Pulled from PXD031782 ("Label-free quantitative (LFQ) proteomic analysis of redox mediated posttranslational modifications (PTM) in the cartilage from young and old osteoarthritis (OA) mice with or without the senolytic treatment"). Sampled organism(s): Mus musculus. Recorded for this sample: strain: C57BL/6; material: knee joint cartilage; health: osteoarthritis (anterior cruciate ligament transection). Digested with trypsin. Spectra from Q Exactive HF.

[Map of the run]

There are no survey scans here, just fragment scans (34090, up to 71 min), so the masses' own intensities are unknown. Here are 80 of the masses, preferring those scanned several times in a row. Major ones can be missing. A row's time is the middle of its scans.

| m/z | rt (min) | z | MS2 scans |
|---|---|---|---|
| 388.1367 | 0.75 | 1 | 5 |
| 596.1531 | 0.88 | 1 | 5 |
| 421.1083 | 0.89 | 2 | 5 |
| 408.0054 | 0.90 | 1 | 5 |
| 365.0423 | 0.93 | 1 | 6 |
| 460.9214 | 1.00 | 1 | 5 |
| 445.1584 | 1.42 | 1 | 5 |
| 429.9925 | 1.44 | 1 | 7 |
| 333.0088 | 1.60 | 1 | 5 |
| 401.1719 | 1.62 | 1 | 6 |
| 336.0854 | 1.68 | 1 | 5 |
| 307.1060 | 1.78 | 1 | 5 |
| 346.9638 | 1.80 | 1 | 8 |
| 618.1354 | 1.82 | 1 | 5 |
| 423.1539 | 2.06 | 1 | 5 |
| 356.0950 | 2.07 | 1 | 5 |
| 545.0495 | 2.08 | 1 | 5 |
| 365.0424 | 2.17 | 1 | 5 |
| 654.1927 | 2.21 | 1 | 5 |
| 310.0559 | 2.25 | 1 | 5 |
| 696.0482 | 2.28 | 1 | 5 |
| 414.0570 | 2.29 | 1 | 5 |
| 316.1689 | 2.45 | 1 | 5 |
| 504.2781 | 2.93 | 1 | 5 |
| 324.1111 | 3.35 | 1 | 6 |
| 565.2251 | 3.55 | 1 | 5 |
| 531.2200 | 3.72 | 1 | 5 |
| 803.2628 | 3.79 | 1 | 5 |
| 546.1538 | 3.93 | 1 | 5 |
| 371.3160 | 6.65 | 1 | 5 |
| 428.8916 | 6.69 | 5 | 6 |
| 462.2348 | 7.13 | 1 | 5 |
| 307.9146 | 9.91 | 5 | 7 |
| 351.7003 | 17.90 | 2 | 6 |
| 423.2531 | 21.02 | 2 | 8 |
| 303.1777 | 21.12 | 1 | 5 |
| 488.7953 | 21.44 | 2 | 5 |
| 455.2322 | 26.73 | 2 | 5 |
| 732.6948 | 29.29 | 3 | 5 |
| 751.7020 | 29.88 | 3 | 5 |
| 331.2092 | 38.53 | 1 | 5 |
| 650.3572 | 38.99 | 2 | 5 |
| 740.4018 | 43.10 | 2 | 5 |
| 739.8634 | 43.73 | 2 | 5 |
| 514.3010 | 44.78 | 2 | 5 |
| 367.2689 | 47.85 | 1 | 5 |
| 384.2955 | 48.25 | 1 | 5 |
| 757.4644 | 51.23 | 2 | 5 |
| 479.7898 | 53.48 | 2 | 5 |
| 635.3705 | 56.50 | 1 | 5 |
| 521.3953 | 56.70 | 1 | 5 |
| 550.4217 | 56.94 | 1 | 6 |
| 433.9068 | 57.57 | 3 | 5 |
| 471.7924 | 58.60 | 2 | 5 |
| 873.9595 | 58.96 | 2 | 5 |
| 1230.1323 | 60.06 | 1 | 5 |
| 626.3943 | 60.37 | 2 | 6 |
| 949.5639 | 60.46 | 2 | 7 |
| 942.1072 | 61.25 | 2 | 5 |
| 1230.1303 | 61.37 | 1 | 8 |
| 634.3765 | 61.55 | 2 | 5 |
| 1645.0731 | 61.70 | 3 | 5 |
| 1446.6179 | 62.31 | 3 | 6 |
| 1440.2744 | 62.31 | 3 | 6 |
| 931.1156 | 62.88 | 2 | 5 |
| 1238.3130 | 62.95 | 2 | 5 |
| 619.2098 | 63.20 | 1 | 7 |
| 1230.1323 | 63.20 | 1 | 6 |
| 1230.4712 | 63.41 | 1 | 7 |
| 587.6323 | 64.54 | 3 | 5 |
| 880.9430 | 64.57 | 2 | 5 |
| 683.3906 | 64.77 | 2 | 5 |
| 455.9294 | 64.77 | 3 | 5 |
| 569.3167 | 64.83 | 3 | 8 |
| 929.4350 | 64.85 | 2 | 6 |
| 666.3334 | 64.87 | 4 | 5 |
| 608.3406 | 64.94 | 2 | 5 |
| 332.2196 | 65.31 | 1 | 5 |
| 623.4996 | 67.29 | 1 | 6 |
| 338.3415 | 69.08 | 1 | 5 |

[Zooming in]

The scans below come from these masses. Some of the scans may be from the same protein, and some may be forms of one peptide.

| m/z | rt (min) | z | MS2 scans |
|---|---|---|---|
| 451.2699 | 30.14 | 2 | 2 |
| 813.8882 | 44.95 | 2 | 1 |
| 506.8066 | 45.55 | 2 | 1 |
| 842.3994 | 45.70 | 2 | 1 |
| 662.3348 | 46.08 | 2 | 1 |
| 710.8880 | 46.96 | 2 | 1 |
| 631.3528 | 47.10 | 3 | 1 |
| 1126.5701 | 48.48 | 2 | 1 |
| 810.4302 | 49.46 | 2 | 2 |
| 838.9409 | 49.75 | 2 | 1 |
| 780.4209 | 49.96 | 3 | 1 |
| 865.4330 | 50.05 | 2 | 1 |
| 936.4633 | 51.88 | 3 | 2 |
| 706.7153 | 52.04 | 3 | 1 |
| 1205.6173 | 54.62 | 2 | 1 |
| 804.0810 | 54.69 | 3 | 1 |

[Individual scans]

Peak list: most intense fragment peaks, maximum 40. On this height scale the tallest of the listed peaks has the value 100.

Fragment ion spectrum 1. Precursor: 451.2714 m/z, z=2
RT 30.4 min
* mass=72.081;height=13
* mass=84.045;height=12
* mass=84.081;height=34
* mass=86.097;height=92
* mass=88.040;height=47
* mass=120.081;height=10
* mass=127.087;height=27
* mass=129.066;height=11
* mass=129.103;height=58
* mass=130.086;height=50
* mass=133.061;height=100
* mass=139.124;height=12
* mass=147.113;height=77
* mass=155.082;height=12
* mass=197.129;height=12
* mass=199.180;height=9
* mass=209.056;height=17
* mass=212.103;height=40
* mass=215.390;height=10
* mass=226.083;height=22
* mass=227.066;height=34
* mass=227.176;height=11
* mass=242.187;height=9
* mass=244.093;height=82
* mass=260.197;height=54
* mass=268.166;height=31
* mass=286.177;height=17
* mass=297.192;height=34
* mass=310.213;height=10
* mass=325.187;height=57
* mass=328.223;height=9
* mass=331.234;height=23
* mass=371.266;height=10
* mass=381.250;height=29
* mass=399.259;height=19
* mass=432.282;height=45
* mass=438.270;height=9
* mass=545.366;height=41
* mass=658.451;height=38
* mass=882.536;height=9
Top hit: DQLLTAIK (very strong, 99%)
From: Collagen alpha-6(VI) chain (Col6a6, Q8C6K9)
Fragment assignments:
84.045,imm. Q-NH3
84.081,imm. K-NH3
86.097,imm. L/I
88.040,a1
129.103,y1-H2O
130.086,y1-NH3
147.113,y1
199.180,int(LL-CO)
226.083,b2-H2O
227.066,b2-NH3
227.176,int(LL)
242.187,y2-H2O
244.093,b2
260.197,y2
268.166,int(LTA-H2O)
286.177,int(LTA)
310.213,int(LLT-H2O)
328.223,int(LLT)
331.234,y3
399.259,int(LLTA)
432.282,y4
545.366,y5
658.451,y6

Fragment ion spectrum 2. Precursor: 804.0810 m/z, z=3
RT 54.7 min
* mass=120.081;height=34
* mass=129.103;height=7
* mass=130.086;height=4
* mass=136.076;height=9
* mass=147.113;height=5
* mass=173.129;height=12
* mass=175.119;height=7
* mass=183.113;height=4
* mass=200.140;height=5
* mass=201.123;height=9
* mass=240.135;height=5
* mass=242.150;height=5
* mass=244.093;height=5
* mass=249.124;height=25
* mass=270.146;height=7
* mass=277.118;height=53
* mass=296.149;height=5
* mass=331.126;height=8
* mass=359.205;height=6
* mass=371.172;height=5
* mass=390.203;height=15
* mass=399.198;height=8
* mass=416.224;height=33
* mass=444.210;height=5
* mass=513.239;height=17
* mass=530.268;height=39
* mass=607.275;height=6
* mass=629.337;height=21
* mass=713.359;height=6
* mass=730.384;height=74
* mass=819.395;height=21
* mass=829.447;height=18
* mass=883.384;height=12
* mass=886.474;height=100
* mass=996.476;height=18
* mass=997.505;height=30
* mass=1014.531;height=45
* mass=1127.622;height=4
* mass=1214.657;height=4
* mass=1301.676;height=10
Top hit: FEIYSENILSSLQGVTVNGPSR (very strong, 99%)
From: Collagen alpha-6(VI) chain (Col6a6, Q8C6K9)
Fragment assignments:
120.081,imm. F
136.076,imm. Y
173.129,int(LS-CO)
175.119,y1
183.113,int(LS-H2O)
201.123,int(LS)
242.150,int(LQ)
244.093,int(EN)
249.124,a2
277.118,b2
331.126,int(SEN)
359.205,y3
390.203,b3
399.198,y4-NH3
416.224,y4
444.210,int(SENI)
513.239,y5-NH3
530.268,y5
629.337,y6
713.359,y7-NH3
730.384,y7
829.447,y8
883.384,b7
886.474,y9
996.476,b8
997.505,y10-NH3
1014.531,y10
1127.622,y11
1214.657,y12
1301.676,y13

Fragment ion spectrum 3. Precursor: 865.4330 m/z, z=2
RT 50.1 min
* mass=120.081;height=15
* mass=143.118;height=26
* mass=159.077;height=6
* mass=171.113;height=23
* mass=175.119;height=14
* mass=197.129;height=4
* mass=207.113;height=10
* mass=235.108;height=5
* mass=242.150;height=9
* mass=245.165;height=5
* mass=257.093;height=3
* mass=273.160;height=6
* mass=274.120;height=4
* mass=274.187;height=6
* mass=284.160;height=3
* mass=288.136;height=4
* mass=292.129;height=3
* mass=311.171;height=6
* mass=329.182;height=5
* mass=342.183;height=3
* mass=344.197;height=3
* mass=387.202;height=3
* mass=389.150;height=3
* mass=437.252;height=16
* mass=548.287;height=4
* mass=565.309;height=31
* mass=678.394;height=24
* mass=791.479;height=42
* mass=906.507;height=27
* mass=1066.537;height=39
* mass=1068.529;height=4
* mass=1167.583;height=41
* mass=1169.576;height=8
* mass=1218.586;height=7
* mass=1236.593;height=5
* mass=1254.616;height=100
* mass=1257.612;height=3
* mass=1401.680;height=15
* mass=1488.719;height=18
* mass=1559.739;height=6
Top hit: GLASFSTC(cam)DLIQYVR (very strong, 99%)
From: Collagen alpha-6(VI) chain (Col6a6, Q8C6K9)
Fragment assignments:
120.081,imm. F
143.118,a2
159.077,int(AS)
171.113,b2
175.119,y1
207.113,int(SF-CO)
235.108,int(SF)
242.150,b3
274.187,y2
292.129,int(QY)
311.171,b4-H2O
329.182,b4
389.150,int(C(cam)DL)
437.252,y3
548.287,y4-NH3
565.309,y4
678.394,y5
791.479,y6
906.507,y7
1066.537,y8
1167.583,y9
1254.616,y10
1401.680,y11
1488.719,y12
1559.739,y13

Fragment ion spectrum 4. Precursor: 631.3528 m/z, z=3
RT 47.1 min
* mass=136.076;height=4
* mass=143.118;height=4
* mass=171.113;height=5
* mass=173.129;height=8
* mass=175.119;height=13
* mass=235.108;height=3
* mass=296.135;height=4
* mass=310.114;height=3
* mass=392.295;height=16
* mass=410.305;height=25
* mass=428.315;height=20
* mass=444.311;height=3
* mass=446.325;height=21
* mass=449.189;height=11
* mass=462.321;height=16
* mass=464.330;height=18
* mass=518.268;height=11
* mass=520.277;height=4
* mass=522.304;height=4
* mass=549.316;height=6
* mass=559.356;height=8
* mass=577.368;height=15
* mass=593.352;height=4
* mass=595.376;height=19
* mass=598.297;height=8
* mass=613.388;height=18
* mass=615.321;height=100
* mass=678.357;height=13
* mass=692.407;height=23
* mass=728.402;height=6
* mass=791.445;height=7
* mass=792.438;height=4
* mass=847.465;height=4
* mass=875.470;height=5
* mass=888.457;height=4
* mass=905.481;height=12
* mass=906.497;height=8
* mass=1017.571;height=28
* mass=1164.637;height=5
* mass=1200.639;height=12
Top hit: VALLSHAPLDFLPNTQR (strong, 90%)
From: Collagen alpha-6(VI) chain (Col6a6, Q8C6K9)
Fragment assignments:
143.118,a2
171.113,b2
175.119,y1
296.135,int(SHA)
518.268,y4
598.297,y5-NH3
615.321,y5
692.407,b7
728.402,y6
875.470,y7
1017.571,b10
1164.637,b11
1200.639,y10

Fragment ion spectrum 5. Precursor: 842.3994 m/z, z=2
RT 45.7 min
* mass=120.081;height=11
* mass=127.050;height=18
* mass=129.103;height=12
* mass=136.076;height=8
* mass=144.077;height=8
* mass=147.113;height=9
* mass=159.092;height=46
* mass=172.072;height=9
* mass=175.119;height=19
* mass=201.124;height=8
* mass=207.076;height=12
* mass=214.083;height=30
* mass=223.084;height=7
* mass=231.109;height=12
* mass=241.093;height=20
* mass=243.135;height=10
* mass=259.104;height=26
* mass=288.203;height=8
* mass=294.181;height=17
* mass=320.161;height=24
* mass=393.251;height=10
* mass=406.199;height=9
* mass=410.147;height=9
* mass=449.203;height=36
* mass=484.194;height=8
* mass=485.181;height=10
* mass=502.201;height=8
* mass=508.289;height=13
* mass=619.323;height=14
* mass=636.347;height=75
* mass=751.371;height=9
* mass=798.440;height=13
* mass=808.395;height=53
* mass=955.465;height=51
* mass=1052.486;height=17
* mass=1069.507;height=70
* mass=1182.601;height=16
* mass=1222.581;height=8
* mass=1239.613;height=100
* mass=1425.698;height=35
Top hit: (cam)-NSWGLNFGDQGYIR (moderate, 80%) or something unlisted (very weak, 20%)
From: Cathepsin S (Ctss, O70370), if the peptide is right
Fragment assignments:
120.081,imm. F
136.076,imm. Y
144.077,a1
159.092,imm. W
172.072,b1
175.119,y1
231.109,a2
241.093,b2-H2O
259.104,b2
288.203,y2
484.194,b4-H2O
485.181,b4-NH3
502.201,b4
508.289,y4
619.323,y5-NH3
636.347,y5
751.371,y6
808.395,y7
955.465,y8
1052.486,y9-NH3
1069.507,y9
1182.601,y10
1222.581,y11-NH3
1239.613,y11
1425.698,y12

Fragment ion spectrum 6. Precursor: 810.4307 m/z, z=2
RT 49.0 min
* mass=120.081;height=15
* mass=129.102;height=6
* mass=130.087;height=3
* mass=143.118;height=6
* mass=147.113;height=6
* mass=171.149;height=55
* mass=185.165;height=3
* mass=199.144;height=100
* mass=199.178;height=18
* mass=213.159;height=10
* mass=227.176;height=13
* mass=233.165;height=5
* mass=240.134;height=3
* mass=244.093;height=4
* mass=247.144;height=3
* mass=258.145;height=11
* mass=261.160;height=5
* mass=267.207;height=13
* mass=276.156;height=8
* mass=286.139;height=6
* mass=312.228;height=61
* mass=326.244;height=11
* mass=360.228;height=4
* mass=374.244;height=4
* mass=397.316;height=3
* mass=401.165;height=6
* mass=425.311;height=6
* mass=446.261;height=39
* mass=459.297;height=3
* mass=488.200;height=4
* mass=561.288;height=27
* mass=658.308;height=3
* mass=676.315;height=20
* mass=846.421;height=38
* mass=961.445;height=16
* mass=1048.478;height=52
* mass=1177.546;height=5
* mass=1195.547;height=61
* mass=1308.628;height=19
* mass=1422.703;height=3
Top hit: VVLLFSDGLDDGIEK (very strong, 99%)
From: Collagen alpha-6(VI) chain (Col6a6, Q8C6K9)
Fragment assignments:
120.081,imm. F
129.102,y1-H2O
130.087,y1-NH3
147.113,y1
171.149,a2
185.165,int(VL-CO)
199.144,b2
213.159,int(VL)
227.176,int(LL)
233.165,int(LF-CO)
258.145,y2-H2O
261.160,int(LF)
276.156,y2
286.139,int(DGL)
312.228,b3
326.244,int(VLL)
374.244,int(LLF)
397.316,a4
401.165,int(DGLD)
425.311,b4
446.261,y4
561.288,y5
658.308,y6-H2O
676.315,y6
846.421,y8
961.445,y9
1048.478,y10
1177.546,y11-H2O
1195.547,y11
1308.628,y12

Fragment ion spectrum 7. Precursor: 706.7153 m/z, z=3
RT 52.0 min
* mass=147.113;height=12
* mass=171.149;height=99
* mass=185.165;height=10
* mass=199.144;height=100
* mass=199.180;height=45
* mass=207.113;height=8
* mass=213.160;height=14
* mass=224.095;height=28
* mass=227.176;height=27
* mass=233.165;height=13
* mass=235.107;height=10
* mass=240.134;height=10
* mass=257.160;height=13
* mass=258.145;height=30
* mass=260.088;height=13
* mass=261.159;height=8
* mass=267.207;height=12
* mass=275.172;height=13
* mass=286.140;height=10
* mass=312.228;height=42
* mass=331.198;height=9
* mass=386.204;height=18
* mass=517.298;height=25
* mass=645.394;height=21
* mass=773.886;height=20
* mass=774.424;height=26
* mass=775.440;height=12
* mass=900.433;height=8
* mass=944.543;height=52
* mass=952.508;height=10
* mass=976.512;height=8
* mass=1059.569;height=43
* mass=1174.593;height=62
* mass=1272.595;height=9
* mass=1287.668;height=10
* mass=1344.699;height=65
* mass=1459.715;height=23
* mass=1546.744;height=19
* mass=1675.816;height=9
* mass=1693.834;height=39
Relative to scan 6, this peptide measures about 498.28 Da heavier. The peaks in common include scan 6's b2, b3 and y1. Moved by the same mass: scan 6's y2 to 774.424 (y6 here), y9 to 1459.715 (y13 here), y10 to 1546.744 (y14 here), y11 to 1693.834 (y15 here).
Top hit: VVLLFSDGLDDGIEKLEQK (very strong, 99%)
From: Collagen alpha-6(VI) chain (Col6a6, Q8C6K9)
Fragment assignments:
147.113,y1
171.149,a2
185.165,int(VL-CO)
199.144,b2
199.180,int(LL-CO)
207.113,int(FS-CO)
213.160,int(VL)
227.176,int(LL)
233.165,int(LF-CO)
235.107,int(FS)
257.160,y2-H2O
258.145,y2-NH3
260.088,int(SDG)
261.159,int(LF)
275.172,y2
286.140,int(DGL)
312.228,b3
386.204,y3-H2O
517.298,y4
645.394,y5
773.886,y14++
774.424,y6
944.543,b9
1059.569,b10
1174.593,b11
1287.668,y11
1344.699,b13
1459.715,y13
1546.744,y14
1675.816,y15-H2O
1693.834,y15

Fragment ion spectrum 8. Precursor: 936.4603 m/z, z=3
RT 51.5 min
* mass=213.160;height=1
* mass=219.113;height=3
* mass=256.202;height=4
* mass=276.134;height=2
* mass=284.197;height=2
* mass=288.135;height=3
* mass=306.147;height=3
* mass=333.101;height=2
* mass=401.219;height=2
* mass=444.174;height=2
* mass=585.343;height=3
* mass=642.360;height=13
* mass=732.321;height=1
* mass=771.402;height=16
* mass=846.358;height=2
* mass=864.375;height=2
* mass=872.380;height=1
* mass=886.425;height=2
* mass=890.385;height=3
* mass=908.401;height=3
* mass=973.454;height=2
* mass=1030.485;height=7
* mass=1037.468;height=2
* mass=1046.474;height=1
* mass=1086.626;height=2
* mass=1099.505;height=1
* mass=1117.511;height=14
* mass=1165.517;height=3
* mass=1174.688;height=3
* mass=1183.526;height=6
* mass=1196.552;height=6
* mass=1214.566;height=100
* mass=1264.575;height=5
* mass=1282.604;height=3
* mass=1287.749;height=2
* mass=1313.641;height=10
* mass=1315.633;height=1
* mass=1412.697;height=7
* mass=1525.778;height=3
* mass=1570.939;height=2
Top hit: AFSIDDTGTFQVIVVPSGSDEGPALER (very strong, 99%)
From: Collagen alpha-6(VI) chain (Col6a6, Q8C6K9)
Fragment assignments:
213.160,int(VI)
219.113,b2
276.134,int(FQ)
288.135,b3-H2O
306.147,b3
401.219,b4-H2O
444.174,int(PSGSD)
585.343,y5
642.360,y6
732.321,b7-H2O
771.402,y7
886.425,y8
890.385,b9-H2O
908.401,b9
973.454,y9
1030.485,y10
1037.468,b10-H2O
1099.505,y11-H2O
1117.511,y11
1165.517,b11-H2O
1183.526,b11
1196.552,y12-H2O
1214.566,y12
1264.575,b12-H2O
1282.604,b12
1313.641,y13
1412.697,y14
1525.778,y15

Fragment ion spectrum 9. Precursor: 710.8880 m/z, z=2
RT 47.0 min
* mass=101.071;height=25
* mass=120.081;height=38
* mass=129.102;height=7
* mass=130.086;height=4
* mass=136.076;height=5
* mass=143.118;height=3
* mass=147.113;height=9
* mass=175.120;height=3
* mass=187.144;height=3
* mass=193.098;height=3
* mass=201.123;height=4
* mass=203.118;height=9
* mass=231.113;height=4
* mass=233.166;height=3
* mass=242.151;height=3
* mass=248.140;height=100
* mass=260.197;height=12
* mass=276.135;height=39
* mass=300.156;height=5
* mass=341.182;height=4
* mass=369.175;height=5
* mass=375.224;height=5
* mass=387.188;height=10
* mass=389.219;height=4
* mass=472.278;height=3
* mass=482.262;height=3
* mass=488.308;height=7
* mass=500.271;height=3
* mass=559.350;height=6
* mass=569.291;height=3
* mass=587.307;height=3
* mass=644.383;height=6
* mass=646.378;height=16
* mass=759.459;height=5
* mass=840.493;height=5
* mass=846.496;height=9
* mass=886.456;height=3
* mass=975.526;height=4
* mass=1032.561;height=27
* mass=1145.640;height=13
Top hit: (cam)-AFLGESISALDIK (moderate, 70%) or something unlisted (very weak, 30%)
From: Collagen alpha-6(VI) chain (Col6a6, Q8C6K9), if the peptide is right
Fragment assignments:
101.071,a1
120.081,imm. F
129.102,y1-H2O
130.086,y1-NH3
147.113,y1
201.123,int(SI)
248.140,a2
260.197,y2
276.135,b2
300.156,int(LGE)
375.224,y3
387.188,int(LGES)
389.219,b3
488.308,y4
559.350,y5
646.378,y6
759.459,y7
846.496,y8
1032.561,y10
1145.640,y11

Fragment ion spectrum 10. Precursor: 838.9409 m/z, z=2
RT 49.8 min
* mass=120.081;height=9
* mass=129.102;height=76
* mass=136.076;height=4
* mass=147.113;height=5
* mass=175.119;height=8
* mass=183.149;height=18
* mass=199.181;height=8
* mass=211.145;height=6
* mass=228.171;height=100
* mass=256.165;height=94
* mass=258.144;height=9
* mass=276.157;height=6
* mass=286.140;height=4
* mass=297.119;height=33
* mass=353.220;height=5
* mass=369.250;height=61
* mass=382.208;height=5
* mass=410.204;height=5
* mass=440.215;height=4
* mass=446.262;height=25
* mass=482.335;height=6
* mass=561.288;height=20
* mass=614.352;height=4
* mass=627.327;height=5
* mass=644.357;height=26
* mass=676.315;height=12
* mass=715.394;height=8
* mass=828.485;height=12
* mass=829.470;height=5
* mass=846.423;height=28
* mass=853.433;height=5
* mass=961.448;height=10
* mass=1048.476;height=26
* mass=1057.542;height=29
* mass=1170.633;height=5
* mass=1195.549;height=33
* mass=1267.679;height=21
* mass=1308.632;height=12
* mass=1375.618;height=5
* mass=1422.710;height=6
Compared with scan 6, this peptide measures about 57.02 Da heavier. The peaks in common include scan 6's y4, y5, y6, y8, y9, y10, y11 and y12. Shifted by that mass: that scan's b2 to 256.165, b3 to 369.250, b4 to 482.335.
Top hit: (cam)-VVLLFSDGLDDGIEK (moderate, 70%) or something unlisted (very weak, 30%)
From: Collagen alpha-6(VI) chain (Col6a6, Q8C6K9), if the peptide is right
Fragment assignments:
120.081,imm. F
129.102,a1
147.113,y1
228.171,a2
256.165,b2
258.144,y2-H2O
276.157,y2
286.140,int(DGL)
369.250,b3
446.262,y4
482.335,b4
561.288,y5
676.315,y6
846.423,y8
961.448,y9
1048.476,y10
1195.549,y11
1308.632,y12

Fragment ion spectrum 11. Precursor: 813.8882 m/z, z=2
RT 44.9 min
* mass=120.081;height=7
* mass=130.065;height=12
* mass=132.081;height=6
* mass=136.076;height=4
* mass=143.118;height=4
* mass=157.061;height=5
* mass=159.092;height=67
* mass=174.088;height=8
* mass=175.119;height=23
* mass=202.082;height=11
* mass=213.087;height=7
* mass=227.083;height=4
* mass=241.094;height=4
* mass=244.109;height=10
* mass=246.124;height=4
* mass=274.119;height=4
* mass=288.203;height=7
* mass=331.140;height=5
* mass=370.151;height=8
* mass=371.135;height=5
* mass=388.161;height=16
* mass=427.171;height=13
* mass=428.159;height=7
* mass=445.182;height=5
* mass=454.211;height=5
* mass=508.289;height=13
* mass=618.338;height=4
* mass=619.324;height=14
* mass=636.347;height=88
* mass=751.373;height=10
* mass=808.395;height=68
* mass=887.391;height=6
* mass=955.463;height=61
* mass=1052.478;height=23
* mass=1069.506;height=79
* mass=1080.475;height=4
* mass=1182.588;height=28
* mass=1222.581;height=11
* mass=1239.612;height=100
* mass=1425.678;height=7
Top hit: NSWGLNFGDQGYIR (very strong, 99%)
From: Cathepsin S (Ctss, O70370)
Fragment assignments:
120.081,imm. F
136.076,imm. Y
159.092,imm. W
174.088,a2
175.119,y1
202.082,b2
244.109,int(WG)
246.124,int(SW-CO)
274.119,int(SW)
288.203,y2
331.140,int(SWG)
370.151,b3-H2O
371.135,b3-NH3
388.161,b3
427.171,b4-H2O
428.159,b4-NH3
445.182,b4
508.289,y4
619.324,y5-NH3
636.347,y5
751.373,y6
808.395,y7
955.463,y8
1052.478,y9-NH3
1069.506,y9
1182.588,y10
1222.581,y11-NH3
1239.612,y11
1425.678,y12

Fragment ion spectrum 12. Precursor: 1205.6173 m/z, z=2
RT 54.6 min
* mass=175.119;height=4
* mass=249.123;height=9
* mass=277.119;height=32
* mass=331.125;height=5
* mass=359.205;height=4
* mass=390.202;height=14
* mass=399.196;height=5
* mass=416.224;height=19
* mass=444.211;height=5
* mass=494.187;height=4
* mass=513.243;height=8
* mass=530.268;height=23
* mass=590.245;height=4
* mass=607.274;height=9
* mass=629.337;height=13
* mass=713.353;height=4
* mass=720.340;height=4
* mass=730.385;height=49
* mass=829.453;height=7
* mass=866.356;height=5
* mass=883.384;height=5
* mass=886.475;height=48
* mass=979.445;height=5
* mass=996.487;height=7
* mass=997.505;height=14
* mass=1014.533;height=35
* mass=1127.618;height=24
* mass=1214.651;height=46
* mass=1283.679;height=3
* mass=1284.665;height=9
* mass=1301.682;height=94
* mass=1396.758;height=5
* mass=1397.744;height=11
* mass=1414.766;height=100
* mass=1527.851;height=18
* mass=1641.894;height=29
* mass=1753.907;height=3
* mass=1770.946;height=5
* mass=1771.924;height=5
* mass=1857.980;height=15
Same neutral mass as scan 2, in a different charge state and at about the same time. The peaks in common include scan 2's y6, y7, y8, y9, y10, y11, y12 and y13.
Top hit: FEIYSENILSSLQGVTVNGPSR (very strong, 99%)
From: Collagen alpha-6(VI) chain (Col6a6, Q8C6K9)
Fragment assignments:
175.119,y1
249.123,a2
277.119,b2
331.125,int(SEN)
359.205,y3
390.202,b3
399.196,y4-NH3
416.224,y4
444.211,int(SENI)
494.187,int(YSEN)
513.243,y5-NH3
530.268,y5
629.337,y6
713.353,y7-NH3
730.385,y7
829.453,y8
866.356,b7-NH3
883.384,b7
886.475,y9
979.445,b8-NH3
997.505,y10-NH3
1014.533,y10
1127.618,y11
1214.651,y12
1283.679,y13-H2O
1284.665,y13-NH3
1301.682,y13
1396.758,y14-H2O
1397.744,y14-NH3
1414.766,y14
1527.851,y15
1641.894,y16
1753.907,y17-NH3
1770.946,y17
1857.980,y18

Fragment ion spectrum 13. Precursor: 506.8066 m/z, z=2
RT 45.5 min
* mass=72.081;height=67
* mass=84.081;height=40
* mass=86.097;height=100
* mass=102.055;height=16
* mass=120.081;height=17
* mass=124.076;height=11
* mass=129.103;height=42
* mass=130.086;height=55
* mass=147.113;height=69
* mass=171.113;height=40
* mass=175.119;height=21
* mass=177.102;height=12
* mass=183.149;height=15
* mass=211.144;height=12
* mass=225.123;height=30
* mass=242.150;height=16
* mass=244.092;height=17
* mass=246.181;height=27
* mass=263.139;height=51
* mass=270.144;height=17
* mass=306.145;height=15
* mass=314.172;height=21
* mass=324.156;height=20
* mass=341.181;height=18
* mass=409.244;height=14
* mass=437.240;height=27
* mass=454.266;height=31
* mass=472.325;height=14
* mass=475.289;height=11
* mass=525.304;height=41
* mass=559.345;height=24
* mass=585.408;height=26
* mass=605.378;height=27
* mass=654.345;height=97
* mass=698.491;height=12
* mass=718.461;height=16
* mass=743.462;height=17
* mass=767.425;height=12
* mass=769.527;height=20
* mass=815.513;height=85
Top hit: QLDPSLLVK (weak, 45%) or NEALIALLR (very weak, 25%) or something unlisted (very weak, 30%)
More than one peptide fits the precursor and some of the fragments.
From: Trinucleotide repeat-containing gene 6A protein (Tnrc6a, Q3UHK8), if the peptide is right
Fragment assignments for the leading candidate:
72.081,imm. V
84.081,imm. K-NH3
86.097,imm. L/I
129.103,y1-H2O
130.086,y1-NH3
147.113,y1
225.123,b2-NH3
242.150,b2
246.181,y2
654.345,b6
767.425,b7
Probably mixed in: TPPLALVFR (2+, m/z 507.31): y1 175.119, b4 409.244, y5 605.378, y6 718.461, y7 815.513

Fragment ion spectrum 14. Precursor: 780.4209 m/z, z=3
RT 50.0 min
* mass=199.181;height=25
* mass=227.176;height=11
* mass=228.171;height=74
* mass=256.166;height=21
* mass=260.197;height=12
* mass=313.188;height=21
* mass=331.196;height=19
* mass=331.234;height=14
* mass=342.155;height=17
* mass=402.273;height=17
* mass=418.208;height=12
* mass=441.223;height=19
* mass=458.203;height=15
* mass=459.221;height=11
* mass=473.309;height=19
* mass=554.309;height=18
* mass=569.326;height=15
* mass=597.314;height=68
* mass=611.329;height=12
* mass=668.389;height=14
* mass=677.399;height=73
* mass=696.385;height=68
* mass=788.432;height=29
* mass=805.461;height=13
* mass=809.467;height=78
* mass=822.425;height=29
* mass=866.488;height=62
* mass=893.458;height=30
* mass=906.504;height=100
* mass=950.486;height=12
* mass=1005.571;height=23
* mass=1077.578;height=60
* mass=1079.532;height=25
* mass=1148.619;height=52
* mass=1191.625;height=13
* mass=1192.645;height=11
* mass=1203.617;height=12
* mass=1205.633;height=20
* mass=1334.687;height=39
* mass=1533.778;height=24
Top hit: (cam)-VVGFHVLGPNAGEVTQGFAAALK (moderate, 70%) or something unlisted (very weak, 30%)
From: Thioredoxin reductase 1, cytoplasmic (Txnrd1, Q9JMH6), if the peptide is right
Fragment assignments:
228.171,a2
256.166,b2
260.197,y2
313.188,b3
331.234,y3
342.155,int(GFH)
402.273,y4
441.223,int(VGFH)
473.309,y5
597.314,b5
668.389,a6
677.399,y7
696.385,b6
788.432,y8-NH3
805.461,y8
809.467,b7
866.488,b8
906.504,y9
1005.571,y10
1077.578,b10
1148.619,b11
1191.625,y12
1205.633,b12
1334.687,b13

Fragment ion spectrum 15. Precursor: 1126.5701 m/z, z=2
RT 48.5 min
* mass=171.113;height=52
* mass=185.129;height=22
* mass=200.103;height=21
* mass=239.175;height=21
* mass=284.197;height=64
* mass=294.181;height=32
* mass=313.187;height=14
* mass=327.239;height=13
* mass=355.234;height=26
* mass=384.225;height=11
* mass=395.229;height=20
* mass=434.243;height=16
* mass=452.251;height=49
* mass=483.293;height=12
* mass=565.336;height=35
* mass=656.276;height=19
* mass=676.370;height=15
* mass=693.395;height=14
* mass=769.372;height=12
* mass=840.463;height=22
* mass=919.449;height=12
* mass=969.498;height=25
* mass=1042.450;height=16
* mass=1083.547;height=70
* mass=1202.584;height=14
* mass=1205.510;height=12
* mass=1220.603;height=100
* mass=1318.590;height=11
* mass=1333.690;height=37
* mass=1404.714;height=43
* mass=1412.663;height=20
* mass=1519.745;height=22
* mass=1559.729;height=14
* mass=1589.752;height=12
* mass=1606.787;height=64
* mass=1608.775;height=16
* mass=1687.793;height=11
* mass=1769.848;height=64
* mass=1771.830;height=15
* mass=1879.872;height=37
Top hit: VALAQYSDALHNEFQLGTFK (very strong, 99%)
From: Collagen alpha-6(VI) chain (Col6a6, Q8C6K9) (or a close relative)
Fragment assignments:
171.113,b2
185.129,int(AL)
200.103,int(AQ)
284.197,b3
294.181,y2
313.187,int(LAQ)
327.239,a4
355.234,b4
384.225,int(ALAQ)
395.229,y3
434.243,y4-H2O
452.251,y4
483.293,b5
565.336,y5
676.370,y6-NH3
693.395,y6
840.463,y7
919.449,b9
969.498,y8
1083.547,y9
1202.584,y10-H2O
1220.603,y10
1333.690,y11
1404.714,y12
1412.663,b13
1519.745,y13
1589.752,y14-NH3
1606.787,y14
1687.793,b15
1769.848,y15

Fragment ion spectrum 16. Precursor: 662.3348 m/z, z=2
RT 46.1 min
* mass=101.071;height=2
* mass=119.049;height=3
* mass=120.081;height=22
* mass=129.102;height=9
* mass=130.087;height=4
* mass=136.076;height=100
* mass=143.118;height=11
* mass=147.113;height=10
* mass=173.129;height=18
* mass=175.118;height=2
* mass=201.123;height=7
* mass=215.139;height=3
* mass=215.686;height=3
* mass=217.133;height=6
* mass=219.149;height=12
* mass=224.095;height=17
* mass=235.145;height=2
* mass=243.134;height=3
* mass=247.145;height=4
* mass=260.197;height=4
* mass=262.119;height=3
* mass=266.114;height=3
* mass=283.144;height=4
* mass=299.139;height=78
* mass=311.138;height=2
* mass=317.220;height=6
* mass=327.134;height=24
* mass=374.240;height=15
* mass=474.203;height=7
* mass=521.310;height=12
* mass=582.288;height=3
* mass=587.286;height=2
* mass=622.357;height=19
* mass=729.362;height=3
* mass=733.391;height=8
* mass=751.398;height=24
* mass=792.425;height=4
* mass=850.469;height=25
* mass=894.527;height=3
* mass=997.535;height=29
Top hit: YYFVETFGGLK (very strong, 99%)
From: Collagen alpha-6(VI) chain (Col6a6, Q8C6K9)
Fragment assignments:
120.081,imm. F
129.102,y1-H2O
130.087,y1-NH3
136.076,imm. Y
147.113,y1
219.149,int(FV-CO)
247.145,int(FV)
260.197,y2
262.119,int(FGG)
283.144,int(YF-CO)
299.139,a2
311.138,int(YF)
317.220,y3
327.134,b2
374.240,y4
474.203,b3
521.310,y5
622.357,y6
733.391,y7-H2O
751.398,y7
850.469,y8
997.535,y9

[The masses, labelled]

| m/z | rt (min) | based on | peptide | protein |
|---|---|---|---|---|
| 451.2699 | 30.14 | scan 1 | DQLLTAIK | Col6a6 |
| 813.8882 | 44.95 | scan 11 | NSWGLNFGDQGYIR | Ctss |
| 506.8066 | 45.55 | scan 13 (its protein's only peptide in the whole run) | QLDPSLLVK (only a guess) | Tnrc6a, if the peptide is right (rests on one peptide) |
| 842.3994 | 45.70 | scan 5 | (cam)-NSWGLNFGDQGYIR (uncertain) | Ctss, if the peptide is right |
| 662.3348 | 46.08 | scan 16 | YYFVETFGGLK | Col6a6 |
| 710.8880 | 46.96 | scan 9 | (cam)-AFLGESISALDIK (uncertain) | Col6a6, if the peptide is right |
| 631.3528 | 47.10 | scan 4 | VALLSHAPLDFLPNTQR | Col6a6 |
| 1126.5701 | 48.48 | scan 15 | VALAQYSDALHNEFQLGTFK | Col6a6 (or a close relative) |
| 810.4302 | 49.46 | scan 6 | VVLLFSDGLDDGIEK | Col6a6 |
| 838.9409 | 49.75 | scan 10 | (cam)-VVLLFSDGLDDGIEK (uncertain) | Col6a6, if the peptide is right |
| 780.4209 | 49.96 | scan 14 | (cam)-VVGFHVLGPNAGEVTQGFAAALK (uncertain) | Txnrd1, if the peptide is right |
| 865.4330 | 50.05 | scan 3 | GLASFSTC(cam)DLIQYVR | Col6a6 |
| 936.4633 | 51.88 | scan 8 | AFSIDDTGTFQVIVVPSGSDEGPALER | Col6a6 |
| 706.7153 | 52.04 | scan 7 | VVLLFSDGLDDGIEKLEQK | Col6a6 |
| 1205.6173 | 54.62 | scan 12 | FEIYSENILSSLQGVTVNGPSR | Col6a6 |
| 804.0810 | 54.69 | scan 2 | FEIYSENILSSLQGVTVNGPSR | Col6a6 |

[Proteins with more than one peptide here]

- Scans 1, 2, 3, 4, 6, 7, 8, 12, 15 and 16: 9 peptides of Collagen alpha-6(VI) chain (Col6a6, Q8C6K9). These scans cover residues 65-84, 965-975, 1253-1274, 1297-1315, 1724-1738, 1821-1828, 1908-1934 and 2009-2025 of its 2265 residues. 1 of the peptides could also come from a close relative. Scans 9 and 10 may belong here too.